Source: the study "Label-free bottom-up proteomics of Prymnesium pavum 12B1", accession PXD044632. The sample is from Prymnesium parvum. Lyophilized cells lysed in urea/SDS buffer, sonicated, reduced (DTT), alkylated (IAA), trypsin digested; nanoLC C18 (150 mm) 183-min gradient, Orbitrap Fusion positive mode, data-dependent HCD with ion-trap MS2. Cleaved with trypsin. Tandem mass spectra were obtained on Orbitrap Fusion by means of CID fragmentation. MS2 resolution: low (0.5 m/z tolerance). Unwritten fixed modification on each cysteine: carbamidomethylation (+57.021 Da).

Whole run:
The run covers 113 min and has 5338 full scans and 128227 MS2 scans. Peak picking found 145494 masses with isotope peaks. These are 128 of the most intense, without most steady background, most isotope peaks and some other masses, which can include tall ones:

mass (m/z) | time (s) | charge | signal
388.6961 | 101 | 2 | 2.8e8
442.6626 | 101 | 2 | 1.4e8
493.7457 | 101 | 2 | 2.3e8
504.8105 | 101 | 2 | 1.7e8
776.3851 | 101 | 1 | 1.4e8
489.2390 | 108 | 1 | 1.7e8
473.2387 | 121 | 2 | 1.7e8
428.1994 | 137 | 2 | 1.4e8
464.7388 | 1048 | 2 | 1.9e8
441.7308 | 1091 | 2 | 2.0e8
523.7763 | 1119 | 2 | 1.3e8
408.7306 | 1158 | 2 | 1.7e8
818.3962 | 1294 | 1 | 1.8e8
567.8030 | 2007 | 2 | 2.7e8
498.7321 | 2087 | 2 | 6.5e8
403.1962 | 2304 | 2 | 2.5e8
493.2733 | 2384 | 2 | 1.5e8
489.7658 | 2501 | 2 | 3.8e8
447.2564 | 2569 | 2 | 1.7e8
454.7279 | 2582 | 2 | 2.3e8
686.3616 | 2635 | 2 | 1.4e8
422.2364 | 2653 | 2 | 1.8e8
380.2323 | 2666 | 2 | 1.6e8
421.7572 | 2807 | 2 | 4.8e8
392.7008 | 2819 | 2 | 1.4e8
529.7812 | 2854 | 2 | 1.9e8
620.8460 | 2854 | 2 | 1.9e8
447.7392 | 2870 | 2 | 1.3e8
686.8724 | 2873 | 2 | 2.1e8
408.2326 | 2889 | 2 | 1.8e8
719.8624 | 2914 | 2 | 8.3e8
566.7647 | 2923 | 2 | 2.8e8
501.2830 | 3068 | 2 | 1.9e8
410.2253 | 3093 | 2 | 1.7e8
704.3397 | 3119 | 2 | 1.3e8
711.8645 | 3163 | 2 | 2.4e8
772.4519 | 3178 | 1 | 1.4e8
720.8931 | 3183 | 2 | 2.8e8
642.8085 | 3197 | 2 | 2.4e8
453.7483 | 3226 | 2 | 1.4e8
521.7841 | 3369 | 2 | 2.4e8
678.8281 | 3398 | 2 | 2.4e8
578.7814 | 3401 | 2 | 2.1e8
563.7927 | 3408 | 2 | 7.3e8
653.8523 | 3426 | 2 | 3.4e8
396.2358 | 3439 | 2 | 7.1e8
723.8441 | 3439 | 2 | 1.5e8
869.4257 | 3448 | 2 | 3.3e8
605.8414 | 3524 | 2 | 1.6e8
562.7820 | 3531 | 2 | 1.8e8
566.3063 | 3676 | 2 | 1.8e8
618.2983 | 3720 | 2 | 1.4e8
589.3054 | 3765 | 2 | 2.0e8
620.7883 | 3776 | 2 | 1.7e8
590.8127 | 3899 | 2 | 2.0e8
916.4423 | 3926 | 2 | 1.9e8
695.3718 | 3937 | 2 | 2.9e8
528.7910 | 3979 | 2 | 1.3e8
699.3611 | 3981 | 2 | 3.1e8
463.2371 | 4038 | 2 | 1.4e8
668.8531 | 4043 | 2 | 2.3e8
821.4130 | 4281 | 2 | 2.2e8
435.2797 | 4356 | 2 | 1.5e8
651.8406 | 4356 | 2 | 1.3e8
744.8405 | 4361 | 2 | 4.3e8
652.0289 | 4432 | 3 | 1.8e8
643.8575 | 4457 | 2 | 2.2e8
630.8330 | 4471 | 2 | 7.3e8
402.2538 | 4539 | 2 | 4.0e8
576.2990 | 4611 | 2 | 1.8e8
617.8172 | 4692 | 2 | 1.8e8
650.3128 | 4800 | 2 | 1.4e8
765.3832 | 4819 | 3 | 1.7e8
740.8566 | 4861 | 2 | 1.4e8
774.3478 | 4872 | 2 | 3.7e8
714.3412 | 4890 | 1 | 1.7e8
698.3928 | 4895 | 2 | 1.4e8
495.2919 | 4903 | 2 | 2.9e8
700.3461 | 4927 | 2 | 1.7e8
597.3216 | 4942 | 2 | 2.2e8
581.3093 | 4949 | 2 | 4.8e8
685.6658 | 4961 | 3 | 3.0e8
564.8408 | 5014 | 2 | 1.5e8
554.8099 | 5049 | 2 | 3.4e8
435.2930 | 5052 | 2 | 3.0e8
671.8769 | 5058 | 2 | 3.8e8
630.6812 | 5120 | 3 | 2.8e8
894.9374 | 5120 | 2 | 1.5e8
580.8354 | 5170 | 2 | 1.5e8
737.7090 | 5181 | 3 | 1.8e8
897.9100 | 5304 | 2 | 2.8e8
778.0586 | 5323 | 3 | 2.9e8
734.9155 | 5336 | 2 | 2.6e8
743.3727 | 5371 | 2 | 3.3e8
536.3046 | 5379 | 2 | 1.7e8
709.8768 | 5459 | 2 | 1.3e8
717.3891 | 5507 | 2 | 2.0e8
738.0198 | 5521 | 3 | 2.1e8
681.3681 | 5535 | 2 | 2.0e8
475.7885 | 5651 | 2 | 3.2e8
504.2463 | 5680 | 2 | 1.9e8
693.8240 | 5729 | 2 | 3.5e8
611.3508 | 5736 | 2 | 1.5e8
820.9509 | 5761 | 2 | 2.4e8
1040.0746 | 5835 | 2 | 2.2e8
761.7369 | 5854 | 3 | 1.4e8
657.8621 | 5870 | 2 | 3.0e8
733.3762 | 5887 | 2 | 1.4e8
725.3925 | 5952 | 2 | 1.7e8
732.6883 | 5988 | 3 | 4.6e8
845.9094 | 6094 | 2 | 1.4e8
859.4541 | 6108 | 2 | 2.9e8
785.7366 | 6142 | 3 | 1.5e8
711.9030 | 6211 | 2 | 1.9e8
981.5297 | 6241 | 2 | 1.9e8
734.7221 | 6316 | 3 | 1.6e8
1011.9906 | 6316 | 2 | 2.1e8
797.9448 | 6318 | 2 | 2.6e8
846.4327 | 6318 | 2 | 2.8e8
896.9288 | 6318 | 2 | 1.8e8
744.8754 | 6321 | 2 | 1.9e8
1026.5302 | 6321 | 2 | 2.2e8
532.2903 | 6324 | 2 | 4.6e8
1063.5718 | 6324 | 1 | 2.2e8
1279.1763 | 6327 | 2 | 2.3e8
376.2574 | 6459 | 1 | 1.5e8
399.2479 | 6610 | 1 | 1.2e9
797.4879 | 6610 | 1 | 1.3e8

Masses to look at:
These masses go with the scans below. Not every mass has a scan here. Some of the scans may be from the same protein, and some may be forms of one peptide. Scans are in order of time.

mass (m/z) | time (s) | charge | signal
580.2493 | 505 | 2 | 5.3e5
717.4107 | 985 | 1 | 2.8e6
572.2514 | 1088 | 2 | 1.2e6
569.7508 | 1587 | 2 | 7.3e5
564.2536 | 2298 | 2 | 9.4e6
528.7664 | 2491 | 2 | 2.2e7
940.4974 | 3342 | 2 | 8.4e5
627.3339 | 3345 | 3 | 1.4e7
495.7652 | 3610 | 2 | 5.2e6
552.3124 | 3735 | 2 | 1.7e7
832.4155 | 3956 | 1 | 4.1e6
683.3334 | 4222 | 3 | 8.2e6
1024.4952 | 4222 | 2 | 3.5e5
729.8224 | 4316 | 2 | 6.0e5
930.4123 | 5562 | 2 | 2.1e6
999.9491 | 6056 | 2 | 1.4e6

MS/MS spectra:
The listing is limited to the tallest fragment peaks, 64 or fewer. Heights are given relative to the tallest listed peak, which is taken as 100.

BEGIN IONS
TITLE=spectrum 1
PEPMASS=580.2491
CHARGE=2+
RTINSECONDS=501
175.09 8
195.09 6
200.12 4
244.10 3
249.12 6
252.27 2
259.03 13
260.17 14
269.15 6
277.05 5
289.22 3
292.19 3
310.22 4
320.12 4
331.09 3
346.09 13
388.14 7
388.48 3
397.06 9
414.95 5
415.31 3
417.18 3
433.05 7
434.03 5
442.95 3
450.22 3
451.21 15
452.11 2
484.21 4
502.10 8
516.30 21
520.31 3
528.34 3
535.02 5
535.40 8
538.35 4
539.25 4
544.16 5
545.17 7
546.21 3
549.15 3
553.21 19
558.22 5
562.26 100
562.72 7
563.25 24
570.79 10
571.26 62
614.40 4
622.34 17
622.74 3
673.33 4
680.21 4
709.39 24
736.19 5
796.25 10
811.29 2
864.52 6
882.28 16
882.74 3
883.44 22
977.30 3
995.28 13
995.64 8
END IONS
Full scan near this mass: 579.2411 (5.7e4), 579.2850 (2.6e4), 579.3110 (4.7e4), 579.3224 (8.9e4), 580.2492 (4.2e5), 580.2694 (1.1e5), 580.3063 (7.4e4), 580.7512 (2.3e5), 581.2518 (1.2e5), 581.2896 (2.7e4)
Peptide candidates:
  EM[+15.9949]SSSSM[+15.9949]GAIK [0.99]
Fragment annotation: 260.17: y2; 535.40: y5; 622.34: y6; 709.39: y7; 883.44: y9; 277.05: b2; 451.21: b4; 259.03: b2-H2O; 346.09: b3-H2O; 811.29: b8-H2O; 882.28: b9-H2O; 249.12: a2; 571.26: precursor-H2O++; 452.11: b4 M+1

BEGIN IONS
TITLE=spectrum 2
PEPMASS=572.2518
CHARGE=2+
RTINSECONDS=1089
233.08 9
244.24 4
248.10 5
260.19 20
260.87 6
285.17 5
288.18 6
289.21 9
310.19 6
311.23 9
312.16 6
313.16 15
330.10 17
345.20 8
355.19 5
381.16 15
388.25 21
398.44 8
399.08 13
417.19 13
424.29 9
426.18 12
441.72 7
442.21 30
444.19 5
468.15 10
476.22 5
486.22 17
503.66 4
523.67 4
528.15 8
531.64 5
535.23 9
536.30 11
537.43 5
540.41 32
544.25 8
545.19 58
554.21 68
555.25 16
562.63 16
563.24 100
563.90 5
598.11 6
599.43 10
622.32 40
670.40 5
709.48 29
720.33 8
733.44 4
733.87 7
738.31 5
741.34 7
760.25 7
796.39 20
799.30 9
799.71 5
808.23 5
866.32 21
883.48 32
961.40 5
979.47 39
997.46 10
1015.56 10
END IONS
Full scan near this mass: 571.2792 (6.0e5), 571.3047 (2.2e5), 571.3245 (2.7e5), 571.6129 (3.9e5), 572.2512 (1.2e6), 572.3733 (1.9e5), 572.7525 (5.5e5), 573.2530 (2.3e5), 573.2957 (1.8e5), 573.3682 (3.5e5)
Against scan 1, this peptide measures about 15.99 Da lighter. Recurring here: that scan's y2, y5, y6, y7 and y9.
Peptide candidates:
  EMSSSSM[+15.9949]GAIK [0.99]
Fragment annotation: 260.19: y2; 388.25: y4; 535.23: y5; 622.32: y6; 709.48: y7; 355.19: y7++; 796.39: y8; 883.48: y9; 442.21: y9++; 313.16: y3-H2O; 330.10: b3-H2O; 417.19: b4-H2O; 738.31: b7-H2O; 866.32: b9-H2O; 979.47: b10-H2O; 233.08: a2; 997.46: b10 or y10-NH3; 563.24: precursor-H2O++

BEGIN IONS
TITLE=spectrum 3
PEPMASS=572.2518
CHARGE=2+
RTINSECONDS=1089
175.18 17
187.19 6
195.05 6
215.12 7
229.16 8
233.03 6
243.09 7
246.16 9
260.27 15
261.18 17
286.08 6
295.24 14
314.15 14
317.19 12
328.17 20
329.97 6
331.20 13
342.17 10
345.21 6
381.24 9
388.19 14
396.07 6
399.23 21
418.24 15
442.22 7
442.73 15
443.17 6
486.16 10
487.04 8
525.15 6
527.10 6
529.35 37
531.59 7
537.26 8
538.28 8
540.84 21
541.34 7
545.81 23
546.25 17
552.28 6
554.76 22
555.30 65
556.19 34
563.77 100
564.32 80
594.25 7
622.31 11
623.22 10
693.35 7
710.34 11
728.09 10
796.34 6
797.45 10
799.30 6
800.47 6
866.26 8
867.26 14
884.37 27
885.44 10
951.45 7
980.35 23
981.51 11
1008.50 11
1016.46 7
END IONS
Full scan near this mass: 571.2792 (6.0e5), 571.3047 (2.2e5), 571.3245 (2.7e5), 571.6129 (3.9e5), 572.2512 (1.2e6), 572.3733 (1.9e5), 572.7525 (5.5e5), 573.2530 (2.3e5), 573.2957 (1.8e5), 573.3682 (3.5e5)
Same precursor as scan 2 and at about the same time. The peaks in common include that scan's y2, y4, y6, y8 and y9++.
Peptide candidates:
  EMSSSSM[+15.9949]GAIK [0.99]
Fragment annotation: 260.27: y2; 331.20: y3; 388.19: y4; 622.31: y6; 796.34: y8; 442.22: y9++; 261.18: b2; 884.37: b9; 314.15: y3-NH3; 243.09: b2-H2O; 866.26: b9-H2O; 233.03: a2; 885.44: b9 M+1

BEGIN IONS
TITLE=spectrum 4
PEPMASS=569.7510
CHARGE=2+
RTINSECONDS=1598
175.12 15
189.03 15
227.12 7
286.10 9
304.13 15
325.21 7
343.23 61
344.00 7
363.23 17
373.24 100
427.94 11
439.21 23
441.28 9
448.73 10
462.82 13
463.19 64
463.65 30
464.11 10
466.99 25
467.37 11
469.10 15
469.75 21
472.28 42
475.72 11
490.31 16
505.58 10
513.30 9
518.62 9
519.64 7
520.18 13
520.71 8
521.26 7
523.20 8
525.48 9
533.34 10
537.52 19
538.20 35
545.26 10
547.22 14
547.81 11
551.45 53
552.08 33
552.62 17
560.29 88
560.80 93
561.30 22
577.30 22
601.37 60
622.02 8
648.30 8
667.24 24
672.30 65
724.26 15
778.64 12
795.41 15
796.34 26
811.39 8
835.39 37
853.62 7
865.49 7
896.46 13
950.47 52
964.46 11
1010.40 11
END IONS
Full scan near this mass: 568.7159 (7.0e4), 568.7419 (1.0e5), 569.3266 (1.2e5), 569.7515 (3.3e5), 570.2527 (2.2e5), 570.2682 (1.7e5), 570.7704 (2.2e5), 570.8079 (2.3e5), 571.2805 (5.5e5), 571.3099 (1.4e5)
Peptide candidates:
  STDYAEEPAR [0.99]
Fragment annotation: 175.12: y1; 343.23: y3; 472.28: y4; 601.37: y5; 672.30: y6; 835.39: y7; 950.47: y8; 475.72: y8++; 189.03: b2; 304.13: b3; 538.20: b5; 667.24: b6; 796.34: b7; 964.46: b9; 325.21: y3-H2O; 286.10: b3-H2O; 520.18: b5-H2O; 439.21: a4; 865.49: a8; 560.80: precursor-H2O++

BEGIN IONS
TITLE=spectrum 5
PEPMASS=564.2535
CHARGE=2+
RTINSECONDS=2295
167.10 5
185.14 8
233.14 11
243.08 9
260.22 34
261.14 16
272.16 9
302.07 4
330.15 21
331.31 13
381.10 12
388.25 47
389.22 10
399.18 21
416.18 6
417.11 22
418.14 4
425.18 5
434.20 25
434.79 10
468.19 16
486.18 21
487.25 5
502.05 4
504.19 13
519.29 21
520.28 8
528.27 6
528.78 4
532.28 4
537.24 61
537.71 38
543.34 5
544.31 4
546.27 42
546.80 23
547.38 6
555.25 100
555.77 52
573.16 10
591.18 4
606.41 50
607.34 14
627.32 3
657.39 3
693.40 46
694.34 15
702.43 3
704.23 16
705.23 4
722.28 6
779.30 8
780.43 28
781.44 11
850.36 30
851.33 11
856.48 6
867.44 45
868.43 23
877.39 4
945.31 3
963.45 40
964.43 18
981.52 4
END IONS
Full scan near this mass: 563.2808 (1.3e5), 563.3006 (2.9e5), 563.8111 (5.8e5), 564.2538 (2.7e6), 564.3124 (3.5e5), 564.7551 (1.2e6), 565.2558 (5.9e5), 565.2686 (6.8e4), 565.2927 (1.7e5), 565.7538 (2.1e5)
Against scan 2, the neutral mass is about 16.00 Da lighter. Shared peaks include that scan's y2 and y4. Moved by the same mass: that scan's y5 to 519.29, y6 to 606.41, y7 to 693.40, y8 to 780.43, y9 to 867.44.
Peptide candidates:
  EMSSSSMGAIK [0.99]
Fragment annotation: 260.22: y2; 331.31: y3; 388.25: y4; 519.29: y5; 606.41: y6; 693.40: y7; 780.43: y8; 867.44: y9; 434.20: y9++; 261.14: b2; 243.08: b2-H2O; 330.15: b3-H2O; 417.11: b4-H2O; 504.19: b5-H2O; 591.18: b6-H2O; 722.28: b7-H2O; 779.30: b8-H2O; 850.36: b9-H2O; 963.45: b10-H2O; 233.14: a2; 555.25: precursor-H2O++; 389.22: y4 M+1; 520.28: y5 M+1; 607.34: y6 M+1; 694.34: y7 M+1; 781.44: y8 M+1; 851.33: b9-H2O M+1; 964.43: b10-H2O M+1

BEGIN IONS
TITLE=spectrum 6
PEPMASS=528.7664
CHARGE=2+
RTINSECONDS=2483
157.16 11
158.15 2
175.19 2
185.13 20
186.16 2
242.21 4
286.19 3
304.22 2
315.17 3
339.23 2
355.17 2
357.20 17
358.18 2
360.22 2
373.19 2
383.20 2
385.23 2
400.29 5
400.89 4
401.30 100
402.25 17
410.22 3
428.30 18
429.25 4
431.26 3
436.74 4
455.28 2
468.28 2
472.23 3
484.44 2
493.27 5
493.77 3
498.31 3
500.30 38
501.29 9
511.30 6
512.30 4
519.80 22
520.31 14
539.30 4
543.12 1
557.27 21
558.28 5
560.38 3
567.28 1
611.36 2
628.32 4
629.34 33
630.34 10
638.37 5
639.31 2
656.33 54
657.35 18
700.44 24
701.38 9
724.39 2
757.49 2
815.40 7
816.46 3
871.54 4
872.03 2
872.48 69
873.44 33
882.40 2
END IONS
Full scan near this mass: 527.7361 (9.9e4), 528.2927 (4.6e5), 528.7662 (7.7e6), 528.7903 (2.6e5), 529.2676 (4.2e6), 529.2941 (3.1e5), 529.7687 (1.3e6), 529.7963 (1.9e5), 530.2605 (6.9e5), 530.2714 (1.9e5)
Peptide candidates:
  ALGDAEVPER [0.99]
Fragment annotation: 175.19: y1; 304.22: y2; 401.30: y3; 500.30: y4; 629.34: y5; 315.17: y5++; 700.44: y6; 815.40: y7; 872.48: y8; 436.74: y8++; 493.27: y9++; 185.13: b2; 242.21: b3; 357.20: b4; 428.30: b5; 557.27: b6; 656.33: b7; 882.40: b9; 286.19: y2-H2O; 611.36: y5-H2O; 339.23: b4-H2O; 410.22: b5-H2O; 539.30: b6-H2O; 638.37: b7-H2O; 628.32: a7; 157.16: a2 or y1-H2O; 519.80: precursor-H2O++; 358.18: b4 M+1; 402.25: y3 M+1; 429.25: b5 M+1; 501.29: y4 M+1; 558.28: b6 M+1; 630.34: y5 M+1; 639.31: b7-H2O M+1; 657.35: b7 M+1; 701.38: y6 M+1; 816.46: y7 M+1; 873.44: y8 M+1

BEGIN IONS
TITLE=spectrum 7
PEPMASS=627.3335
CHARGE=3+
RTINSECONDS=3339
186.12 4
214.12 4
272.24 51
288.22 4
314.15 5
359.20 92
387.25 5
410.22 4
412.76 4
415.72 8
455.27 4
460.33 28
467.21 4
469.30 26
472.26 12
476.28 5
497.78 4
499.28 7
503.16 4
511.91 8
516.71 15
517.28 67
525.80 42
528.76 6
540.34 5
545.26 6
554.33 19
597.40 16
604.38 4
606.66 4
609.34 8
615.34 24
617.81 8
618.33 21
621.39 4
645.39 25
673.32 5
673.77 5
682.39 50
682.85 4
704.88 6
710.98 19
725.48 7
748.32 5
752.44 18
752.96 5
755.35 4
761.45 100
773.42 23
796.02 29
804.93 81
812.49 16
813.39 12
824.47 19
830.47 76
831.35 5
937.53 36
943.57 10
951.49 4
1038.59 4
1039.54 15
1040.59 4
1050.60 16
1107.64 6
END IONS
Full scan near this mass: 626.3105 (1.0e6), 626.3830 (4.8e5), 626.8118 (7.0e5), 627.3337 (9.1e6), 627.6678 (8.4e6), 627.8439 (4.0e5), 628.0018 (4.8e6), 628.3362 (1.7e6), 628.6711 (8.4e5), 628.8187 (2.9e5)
Peptide candidates:
  SISHNSVVLLGQQGTSPR [0.99]
Fragment annotation: 272.24: y2; 359.20: y3; 460.33: y4; 517.28: y5; 645.39: y6; 773.42: y7; 387.25: y7++; 830.47: y8; 415.72: y8++; 943.57: y9; 472.26: y9++; 528.76: y10++; 288.22: b3; 725.48: b7; 824.47: b8; 412.76: b8++; 937.53: b9; 469.30: b9++; 1050.60: b10; 525.80: b10++; 1107.64: b11; 554.33: b11++; 618.33: b12++; 682.39: b13++; 710.98: b14++; 761.45: b15++; 804.93: b16++; 499.28: y5-H2O; 755.35: y7-H2O; 812.49: y8-H2O; 1038.59: y10-H2O; 1039.54: y10-NH3; 752.44: b15-H2O++; 796.02: b16-H2O++; 831.35: y8 M+1; 1040.59: y10-NH3 M+1

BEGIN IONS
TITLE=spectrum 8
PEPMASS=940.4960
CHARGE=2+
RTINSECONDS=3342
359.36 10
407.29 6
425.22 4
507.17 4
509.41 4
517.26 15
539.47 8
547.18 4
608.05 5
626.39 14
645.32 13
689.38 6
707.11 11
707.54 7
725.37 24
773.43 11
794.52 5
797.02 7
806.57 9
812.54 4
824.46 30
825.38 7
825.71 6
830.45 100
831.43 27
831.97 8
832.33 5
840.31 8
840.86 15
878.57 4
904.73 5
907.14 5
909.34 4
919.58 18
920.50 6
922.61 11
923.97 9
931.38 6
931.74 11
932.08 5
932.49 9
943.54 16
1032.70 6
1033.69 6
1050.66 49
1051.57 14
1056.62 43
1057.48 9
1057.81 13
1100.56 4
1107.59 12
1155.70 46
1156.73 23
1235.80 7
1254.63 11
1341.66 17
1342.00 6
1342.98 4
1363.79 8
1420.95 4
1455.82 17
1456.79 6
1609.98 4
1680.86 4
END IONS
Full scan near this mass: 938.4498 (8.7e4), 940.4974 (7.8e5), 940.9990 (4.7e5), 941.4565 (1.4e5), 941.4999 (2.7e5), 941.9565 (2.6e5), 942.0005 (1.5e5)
Same neutral mass as scan 7, at another charge and at about the same time. The peaks in common include scan 7's b10, b11, y3, y5, y6, y7, y8 and y9.
Peptide candidates:
  SISHNSVVLLGQQGTSPR [0.99]
Fragment annotation: 359.36: y3; 517.26: y5; 645.32: y6; 773.43: y7; 830.45: y8; 943.54: y9; 1056.62: y10; 1155.70: y11; 1254.63: y12; 1341.66: y13; 1455.82: y14; 797.02: y15++; 840.86: y16++; 425.22: b4; 539.47: b5; 626.39: b6; 725.37: b7; 824.46: b8; 1050.66: b10; 1107.59: b11; 1235.80: b12; 1363.79: b13; 1420.95: b14; 812.54: y8-H2O; 407.29: b4-H2O; 806.57: b8-H2O; 919.58: b9-H2O; 1032.70: b10-H2O; 1033.69: b10-NH3; 931.74: precursor-H2O++; 825.38: b8 M+1; 831.43: y8 M+1; 1051.57: b10 M+1; 1057.48: y10 M+1; 1156.73: y11 M+1; 1456.79: y14 M+1

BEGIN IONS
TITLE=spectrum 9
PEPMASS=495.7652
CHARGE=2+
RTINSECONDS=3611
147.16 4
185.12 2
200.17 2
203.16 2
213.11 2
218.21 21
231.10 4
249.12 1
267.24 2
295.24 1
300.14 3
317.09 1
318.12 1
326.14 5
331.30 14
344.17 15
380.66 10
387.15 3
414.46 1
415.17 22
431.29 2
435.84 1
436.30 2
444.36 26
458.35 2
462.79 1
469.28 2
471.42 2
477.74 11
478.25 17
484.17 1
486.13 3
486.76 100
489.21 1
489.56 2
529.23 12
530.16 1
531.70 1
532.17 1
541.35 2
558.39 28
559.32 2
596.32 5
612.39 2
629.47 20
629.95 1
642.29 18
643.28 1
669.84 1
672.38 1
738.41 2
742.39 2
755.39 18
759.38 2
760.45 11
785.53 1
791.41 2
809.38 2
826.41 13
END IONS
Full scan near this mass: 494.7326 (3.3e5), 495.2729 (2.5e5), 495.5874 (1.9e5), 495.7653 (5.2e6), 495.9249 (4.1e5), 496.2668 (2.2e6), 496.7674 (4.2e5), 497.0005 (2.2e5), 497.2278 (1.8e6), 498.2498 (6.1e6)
Peptide candidates:
  ETMANLIAK [0.99]
Fragment annotation: 147.16: y1; 218.21: y2; 331.30: y3; 444.36: y4; 558.39: y5; 629.47: y6; 760.45: y7; 380.66: y7++; 431.29: y8++; 231.10: b2; 541.35: y5-NH3; 213.11: b2-H2O; 344.17: b3-H2O; 415.17: b4-H2O; 529.23: b5-H2O; 642.29: b6-H2O; 755.39: b7-H2O; 826.41: b8-H2O; 486.76: precursor-H2O++; 559.32: y5 M+1

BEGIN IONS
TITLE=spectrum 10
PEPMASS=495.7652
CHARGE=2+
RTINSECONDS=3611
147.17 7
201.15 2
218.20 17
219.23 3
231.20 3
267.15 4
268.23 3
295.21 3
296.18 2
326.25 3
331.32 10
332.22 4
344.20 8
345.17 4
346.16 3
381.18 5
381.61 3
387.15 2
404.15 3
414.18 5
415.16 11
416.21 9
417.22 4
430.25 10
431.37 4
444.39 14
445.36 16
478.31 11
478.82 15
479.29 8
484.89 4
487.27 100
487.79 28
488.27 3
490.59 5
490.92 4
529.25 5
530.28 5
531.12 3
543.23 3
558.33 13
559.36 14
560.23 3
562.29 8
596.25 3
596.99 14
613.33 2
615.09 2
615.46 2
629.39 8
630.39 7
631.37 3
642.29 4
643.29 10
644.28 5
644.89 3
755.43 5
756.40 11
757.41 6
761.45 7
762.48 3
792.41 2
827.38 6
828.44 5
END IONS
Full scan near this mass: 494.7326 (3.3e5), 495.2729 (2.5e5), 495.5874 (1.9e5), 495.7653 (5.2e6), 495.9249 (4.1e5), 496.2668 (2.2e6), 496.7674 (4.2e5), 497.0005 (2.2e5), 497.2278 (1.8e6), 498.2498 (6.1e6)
The same precursor as scan 9 and at about the same time. The peaks in common include scan 9's b2, y1, y2, y3, y4, y5 and y6.
Peptide candidates:
  ETMANLIAK [0.99]
Fragment annotation: 147.17: y1; 218.20: y2; 331.32: y3; 444.39: y4; 558.33: y5; 629.39: y6; 231.20: b2; 201.15: y2-NH3; 344.20: b3-H2O; 415.16: b4-H2O; 529.25: b5-H2O; 642.29: b6-H2O; 643.29: b6-NH3; 755.43: b7-H2O; 756.40: b7-NH3; 827.38: b8-NH3; 644.28: b6-NH3 M+1; 757.41: b7-NH3 M+1

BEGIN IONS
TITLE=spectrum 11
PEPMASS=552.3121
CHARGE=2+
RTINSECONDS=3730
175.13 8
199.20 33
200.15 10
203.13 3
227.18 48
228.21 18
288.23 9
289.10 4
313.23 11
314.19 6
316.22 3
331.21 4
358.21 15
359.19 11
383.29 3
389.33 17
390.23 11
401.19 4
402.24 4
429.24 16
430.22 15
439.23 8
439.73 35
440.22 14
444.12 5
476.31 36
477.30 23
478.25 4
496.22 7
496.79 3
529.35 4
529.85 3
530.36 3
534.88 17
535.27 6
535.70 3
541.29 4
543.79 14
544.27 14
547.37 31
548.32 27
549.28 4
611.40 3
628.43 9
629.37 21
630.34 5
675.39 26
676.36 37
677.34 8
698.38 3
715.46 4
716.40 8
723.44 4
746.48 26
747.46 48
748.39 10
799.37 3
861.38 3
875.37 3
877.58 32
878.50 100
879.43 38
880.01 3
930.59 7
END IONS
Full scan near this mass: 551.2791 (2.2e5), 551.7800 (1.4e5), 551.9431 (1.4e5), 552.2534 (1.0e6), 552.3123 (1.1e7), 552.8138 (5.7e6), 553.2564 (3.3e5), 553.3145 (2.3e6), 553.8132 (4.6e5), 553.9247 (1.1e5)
Peptide candidates:
  LLMAQASTLR [0.99]
Fragment annotation: 175.13: y1; 288.23: y2; 389.33: y3; 476.31: y4; 547.37: y5; 675.39: y6; 746.48: y7; 877.58: y8; 439.23: y8++; 227.18: b2; 358.21: b3; 429.24: b4; 628.43: b6; 715.46: b7; 611.40: b6-NH3; 698.38: b7-NH3; 799.37: b8-NH3; 199.20: a2; 401.19: a4

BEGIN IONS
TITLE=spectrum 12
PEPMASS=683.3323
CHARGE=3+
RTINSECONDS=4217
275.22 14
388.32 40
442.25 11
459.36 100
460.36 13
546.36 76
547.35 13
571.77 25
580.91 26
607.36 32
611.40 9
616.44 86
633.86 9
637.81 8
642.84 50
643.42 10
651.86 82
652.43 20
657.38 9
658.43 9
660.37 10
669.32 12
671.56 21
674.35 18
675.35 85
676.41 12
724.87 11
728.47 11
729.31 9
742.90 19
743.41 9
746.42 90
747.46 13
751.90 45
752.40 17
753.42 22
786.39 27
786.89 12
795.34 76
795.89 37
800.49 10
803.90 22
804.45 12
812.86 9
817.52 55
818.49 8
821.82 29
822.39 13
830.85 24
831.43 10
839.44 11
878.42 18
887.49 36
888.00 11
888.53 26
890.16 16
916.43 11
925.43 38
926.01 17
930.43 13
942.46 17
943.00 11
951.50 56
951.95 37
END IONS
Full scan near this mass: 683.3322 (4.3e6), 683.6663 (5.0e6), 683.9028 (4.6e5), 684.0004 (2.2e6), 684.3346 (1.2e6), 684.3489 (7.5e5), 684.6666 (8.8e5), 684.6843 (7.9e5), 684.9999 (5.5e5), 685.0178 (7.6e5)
Peptide candidates:
  GITHSESFATEAAAESALQK [0.99]
Fragment annotation: 275.22: y2; 388.32: y3; 459.36: y4; 546.36: y5; 675.35: y6; 746.42: y7; 817.52: y8; 888.53: y9; 930.43: b9; 580.91: b11++; 616.44: b12++; 651.86: b13++; 751.90: b15++; 795.34: b16++; 830.85: b17++; 887.49: b18++; 951.50: b19++; 657.38: y6-H2O; 728.47: y7-H2O; 800.49: y8-NH3; 642.84: b13-H2O++; 742.90: b15-H2O++; 607.36: b6-H2O or b12-H2O++; 460.36: y4 M+1; 547.35: y5 M+1; 676.41: y6 M+1; 747.46: y7 M+1; 818.49: y8 M+1

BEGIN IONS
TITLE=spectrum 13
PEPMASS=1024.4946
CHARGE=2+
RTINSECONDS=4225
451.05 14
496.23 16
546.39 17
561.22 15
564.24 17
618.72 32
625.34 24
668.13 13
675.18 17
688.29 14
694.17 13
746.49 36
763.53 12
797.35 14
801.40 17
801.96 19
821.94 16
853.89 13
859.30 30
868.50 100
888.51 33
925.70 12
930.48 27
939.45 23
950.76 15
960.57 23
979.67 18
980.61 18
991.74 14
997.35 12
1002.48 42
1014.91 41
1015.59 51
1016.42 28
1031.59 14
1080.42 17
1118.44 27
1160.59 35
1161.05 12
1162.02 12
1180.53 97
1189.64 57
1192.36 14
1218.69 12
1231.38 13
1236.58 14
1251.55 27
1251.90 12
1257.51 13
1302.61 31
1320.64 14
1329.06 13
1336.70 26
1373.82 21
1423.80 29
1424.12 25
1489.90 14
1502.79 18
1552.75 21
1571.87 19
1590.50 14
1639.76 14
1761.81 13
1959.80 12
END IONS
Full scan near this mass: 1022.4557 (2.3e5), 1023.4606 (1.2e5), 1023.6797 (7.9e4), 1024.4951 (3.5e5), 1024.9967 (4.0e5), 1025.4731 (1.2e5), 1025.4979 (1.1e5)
Same neutral mass as scan 12, in a different charge state and at about the same time. The peaks in common include scan 12's b9, y5, y7 and y9.
Peptide candidates:
  GITHSESFATEAAAESALQK [0.99]
Fragment annotation: 546.39: y5; 746.49: y7; 888.51: y9; 1189.64: y12; 1336.70: y13; 1423.80: y14; 1552.75: y15; 1639.76: y16; 939.45: y18++; 496.23: b5; 625.34: b6; 859.30: b8; 930.48: b9; 1031.59: b10; 1160.59: b11; 1302.61: b13; 1373.82: b14; 1502.79: b15; 1015.59: precursor-H2O++

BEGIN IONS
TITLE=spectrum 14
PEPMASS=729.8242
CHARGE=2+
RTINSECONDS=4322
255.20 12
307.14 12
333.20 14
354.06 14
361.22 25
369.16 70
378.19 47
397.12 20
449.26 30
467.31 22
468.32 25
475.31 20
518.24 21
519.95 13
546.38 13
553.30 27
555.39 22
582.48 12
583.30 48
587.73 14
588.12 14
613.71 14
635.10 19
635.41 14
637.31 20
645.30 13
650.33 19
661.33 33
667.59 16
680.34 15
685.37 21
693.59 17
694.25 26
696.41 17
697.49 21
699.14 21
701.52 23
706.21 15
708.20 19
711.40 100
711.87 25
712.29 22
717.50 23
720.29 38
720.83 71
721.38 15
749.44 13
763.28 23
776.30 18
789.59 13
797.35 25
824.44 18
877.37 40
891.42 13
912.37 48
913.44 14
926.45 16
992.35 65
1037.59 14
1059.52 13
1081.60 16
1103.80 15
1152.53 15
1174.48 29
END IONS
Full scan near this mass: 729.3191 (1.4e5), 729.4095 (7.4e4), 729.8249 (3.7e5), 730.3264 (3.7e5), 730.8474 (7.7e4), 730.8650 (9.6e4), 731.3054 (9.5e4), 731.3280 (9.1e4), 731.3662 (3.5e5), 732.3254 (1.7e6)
Peptide candidates:
  [-17.0265]-QELLDNGADAAACK [0.99]
Fragment annotation: 307.14: y2; 378.19: y3; 449.26: y4; 635.10: y6; 706.21: y7; 763.28: y8; 877.37: y9; 992.35: y10; 553.30: y11++; 354.06: b3; 467.31: b4; 696.41: b6; 824.44: b8; 1081.60: b11; 1152.53: b12; 361.22: y3-NH3; 720.83: precursor-H2O++

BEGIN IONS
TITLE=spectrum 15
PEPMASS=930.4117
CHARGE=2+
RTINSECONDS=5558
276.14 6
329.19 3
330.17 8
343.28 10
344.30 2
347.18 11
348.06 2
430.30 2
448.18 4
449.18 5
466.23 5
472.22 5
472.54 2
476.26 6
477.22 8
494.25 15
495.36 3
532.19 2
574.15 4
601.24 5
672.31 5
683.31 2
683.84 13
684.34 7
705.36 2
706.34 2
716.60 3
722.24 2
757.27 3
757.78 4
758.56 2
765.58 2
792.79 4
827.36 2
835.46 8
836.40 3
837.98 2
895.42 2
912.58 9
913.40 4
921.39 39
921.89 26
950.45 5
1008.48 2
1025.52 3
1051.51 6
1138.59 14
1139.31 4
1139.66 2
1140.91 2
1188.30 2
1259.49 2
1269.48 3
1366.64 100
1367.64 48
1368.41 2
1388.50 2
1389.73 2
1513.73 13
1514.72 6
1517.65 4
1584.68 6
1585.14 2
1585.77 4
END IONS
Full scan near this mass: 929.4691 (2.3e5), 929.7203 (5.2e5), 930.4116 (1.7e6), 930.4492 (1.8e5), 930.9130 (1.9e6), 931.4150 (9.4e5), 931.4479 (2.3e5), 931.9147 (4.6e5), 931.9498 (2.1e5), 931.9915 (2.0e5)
Relative to scan 4, this peptide measures about 721.32 Da heavier. Shared peaks include scan 4's y3, y4, y5, y6, y7 and y8. Moved by the same mass: scan 4's b3 to 1025.52 (b9 here), b5 to 1259.49 (b11 here), b7 to 1517.65 (b13 here).
Peptide candidates:
  QFAFPMSTDYAEEPAR [0.99]
Fragment annotation: 343.28: y3; 472.22: y4; 601.24: y5; 672.31: y6; 835.46: y7; 950.45: y8; 1051.51: y9; 1138.59: y10; 1269.48: y11; 1366.64: y12; 683.84: y12++; 1513.73: y13; 757.27: y13++; 1584.68: y14; 792.79: y14++; 276.14: b2; 347.18: b3; 494.25: b4; 722.24: b6; 1025.52: b9; 1259.49: b11; 1517.65: b13; 329.19: b3-H2O; 330.17: b3-NH3; 476.26: b4-H2O; 477.22: b4-NH3; 574.15: b5-NH3; 705.36: b6-NH3; 1008.48: b9-NH3; 466.23: a4; 921.39: precursor-H2O++; 495.36: b4 M+1; 836.40: y7 M+1; 1367.64: y12 M+1; 1514.72: y13 M+1

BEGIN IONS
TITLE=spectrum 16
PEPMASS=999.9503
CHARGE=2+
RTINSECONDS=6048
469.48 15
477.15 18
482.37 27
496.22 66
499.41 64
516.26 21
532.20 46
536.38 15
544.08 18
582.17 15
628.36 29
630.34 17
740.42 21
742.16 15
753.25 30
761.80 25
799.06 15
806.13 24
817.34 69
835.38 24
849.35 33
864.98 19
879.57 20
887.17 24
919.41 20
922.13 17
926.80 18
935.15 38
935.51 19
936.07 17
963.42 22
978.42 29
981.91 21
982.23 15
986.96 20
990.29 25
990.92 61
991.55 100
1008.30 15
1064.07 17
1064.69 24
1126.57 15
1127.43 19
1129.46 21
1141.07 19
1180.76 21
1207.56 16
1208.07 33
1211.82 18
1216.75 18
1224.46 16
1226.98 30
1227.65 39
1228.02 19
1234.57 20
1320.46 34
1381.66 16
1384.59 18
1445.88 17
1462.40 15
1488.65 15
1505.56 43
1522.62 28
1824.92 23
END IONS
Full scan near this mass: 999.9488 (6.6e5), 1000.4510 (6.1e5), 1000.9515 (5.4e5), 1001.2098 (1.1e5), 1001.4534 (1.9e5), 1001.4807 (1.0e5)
Peptide candidates:
  [-17.0265]-QFAFPMSTDYAEEPARR [0.85]
Fragment annotation: 499.41: y4; 628.36: y5; 991.55: y8; 496.22: y8++; 1207.56: y10; 1522.62: y13; 835.38: y14++; 477.15: b4; 1008.30: b9; 1824.92: b16; 482.37: y4-NH3; 740.42: y6-NH3; 1224.46: b11-H2O; 990.92: precursor-H2O++

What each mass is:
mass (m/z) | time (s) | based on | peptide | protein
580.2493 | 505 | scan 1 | EM[+15.9949]SSSSM[+15.9949]GAIK | Acetyl-CoA carboxylase (A0AB34IBJ9)
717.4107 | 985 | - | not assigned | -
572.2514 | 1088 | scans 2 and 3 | EMSSSSM[+15.9949]GAIK | Acetyl-CoA carboxylase (A0AB34IBJ9)
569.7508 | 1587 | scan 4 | STDYAEEPAR | Acetyl-CoA carboxylase (A0AB34IBJ9)
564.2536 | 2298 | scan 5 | EMSSSSMGAIK | Acetyl-CoA carboxylase (A0AB34IBJ9)
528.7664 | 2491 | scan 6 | ALGDAEVPER | Acetyl-CoA carboxylase (A0AB34IBJ9)
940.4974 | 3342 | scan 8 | SISHNSVVLLGQQGTSPR | Acetyl-CoA carboxylase (A0AB34IBJ9)
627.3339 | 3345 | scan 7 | SISHNSVVLLGQQGTSPR | Acetyl-CoA carboxylase (A0AB34IBJ9)
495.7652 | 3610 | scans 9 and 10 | ETMANLIAK | Acetyl-CoA carboxylase (A0AB34IBJ9)
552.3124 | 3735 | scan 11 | LLMAQASTLR | Acetyl-CoA carboxylase (A0AB34IBJ9)
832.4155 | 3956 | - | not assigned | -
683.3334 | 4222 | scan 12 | GITHSESFATEAAAESALQK | Acetyl-CoA carboxylase (A0AB34IBJ9)
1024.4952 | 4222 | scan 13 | GITHSESFATEAAAESALQK | Acetyl-CoA carboxylase (A0AB34IBJ9)
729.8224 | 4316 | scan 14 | [-17.0265]-QELLDNGADAAACK | Acetyl-CoA carboxylase (A0AB34IBJ9)
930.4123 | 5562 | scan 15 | QFAFPMSTDYAEEPAR | Acetyl-CoA carboxylase (A0AB34IBJ9)
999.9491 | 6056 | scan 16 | [-17.0265]-QFAFPMSTDYAEEPARR | Acetyl-CoA carboxylase (A0AB34IBJ9)

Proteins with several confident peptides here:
- Scans 1, 2, 3, 4, 5, 6, 7, 8, 9, 10, 11, 12, 13, 14, 15 and 16: 10 peptides of Acetyl-CoA carboxylase (AB1Y20_014521, A0AB34IBJ9). These scans cover residues 1073-1086, 1123-1133, 1145-1154, 1214-1223, 1243-1259, 1284-1301, 1310-1329 and 1372-1380 of its 2184 residues.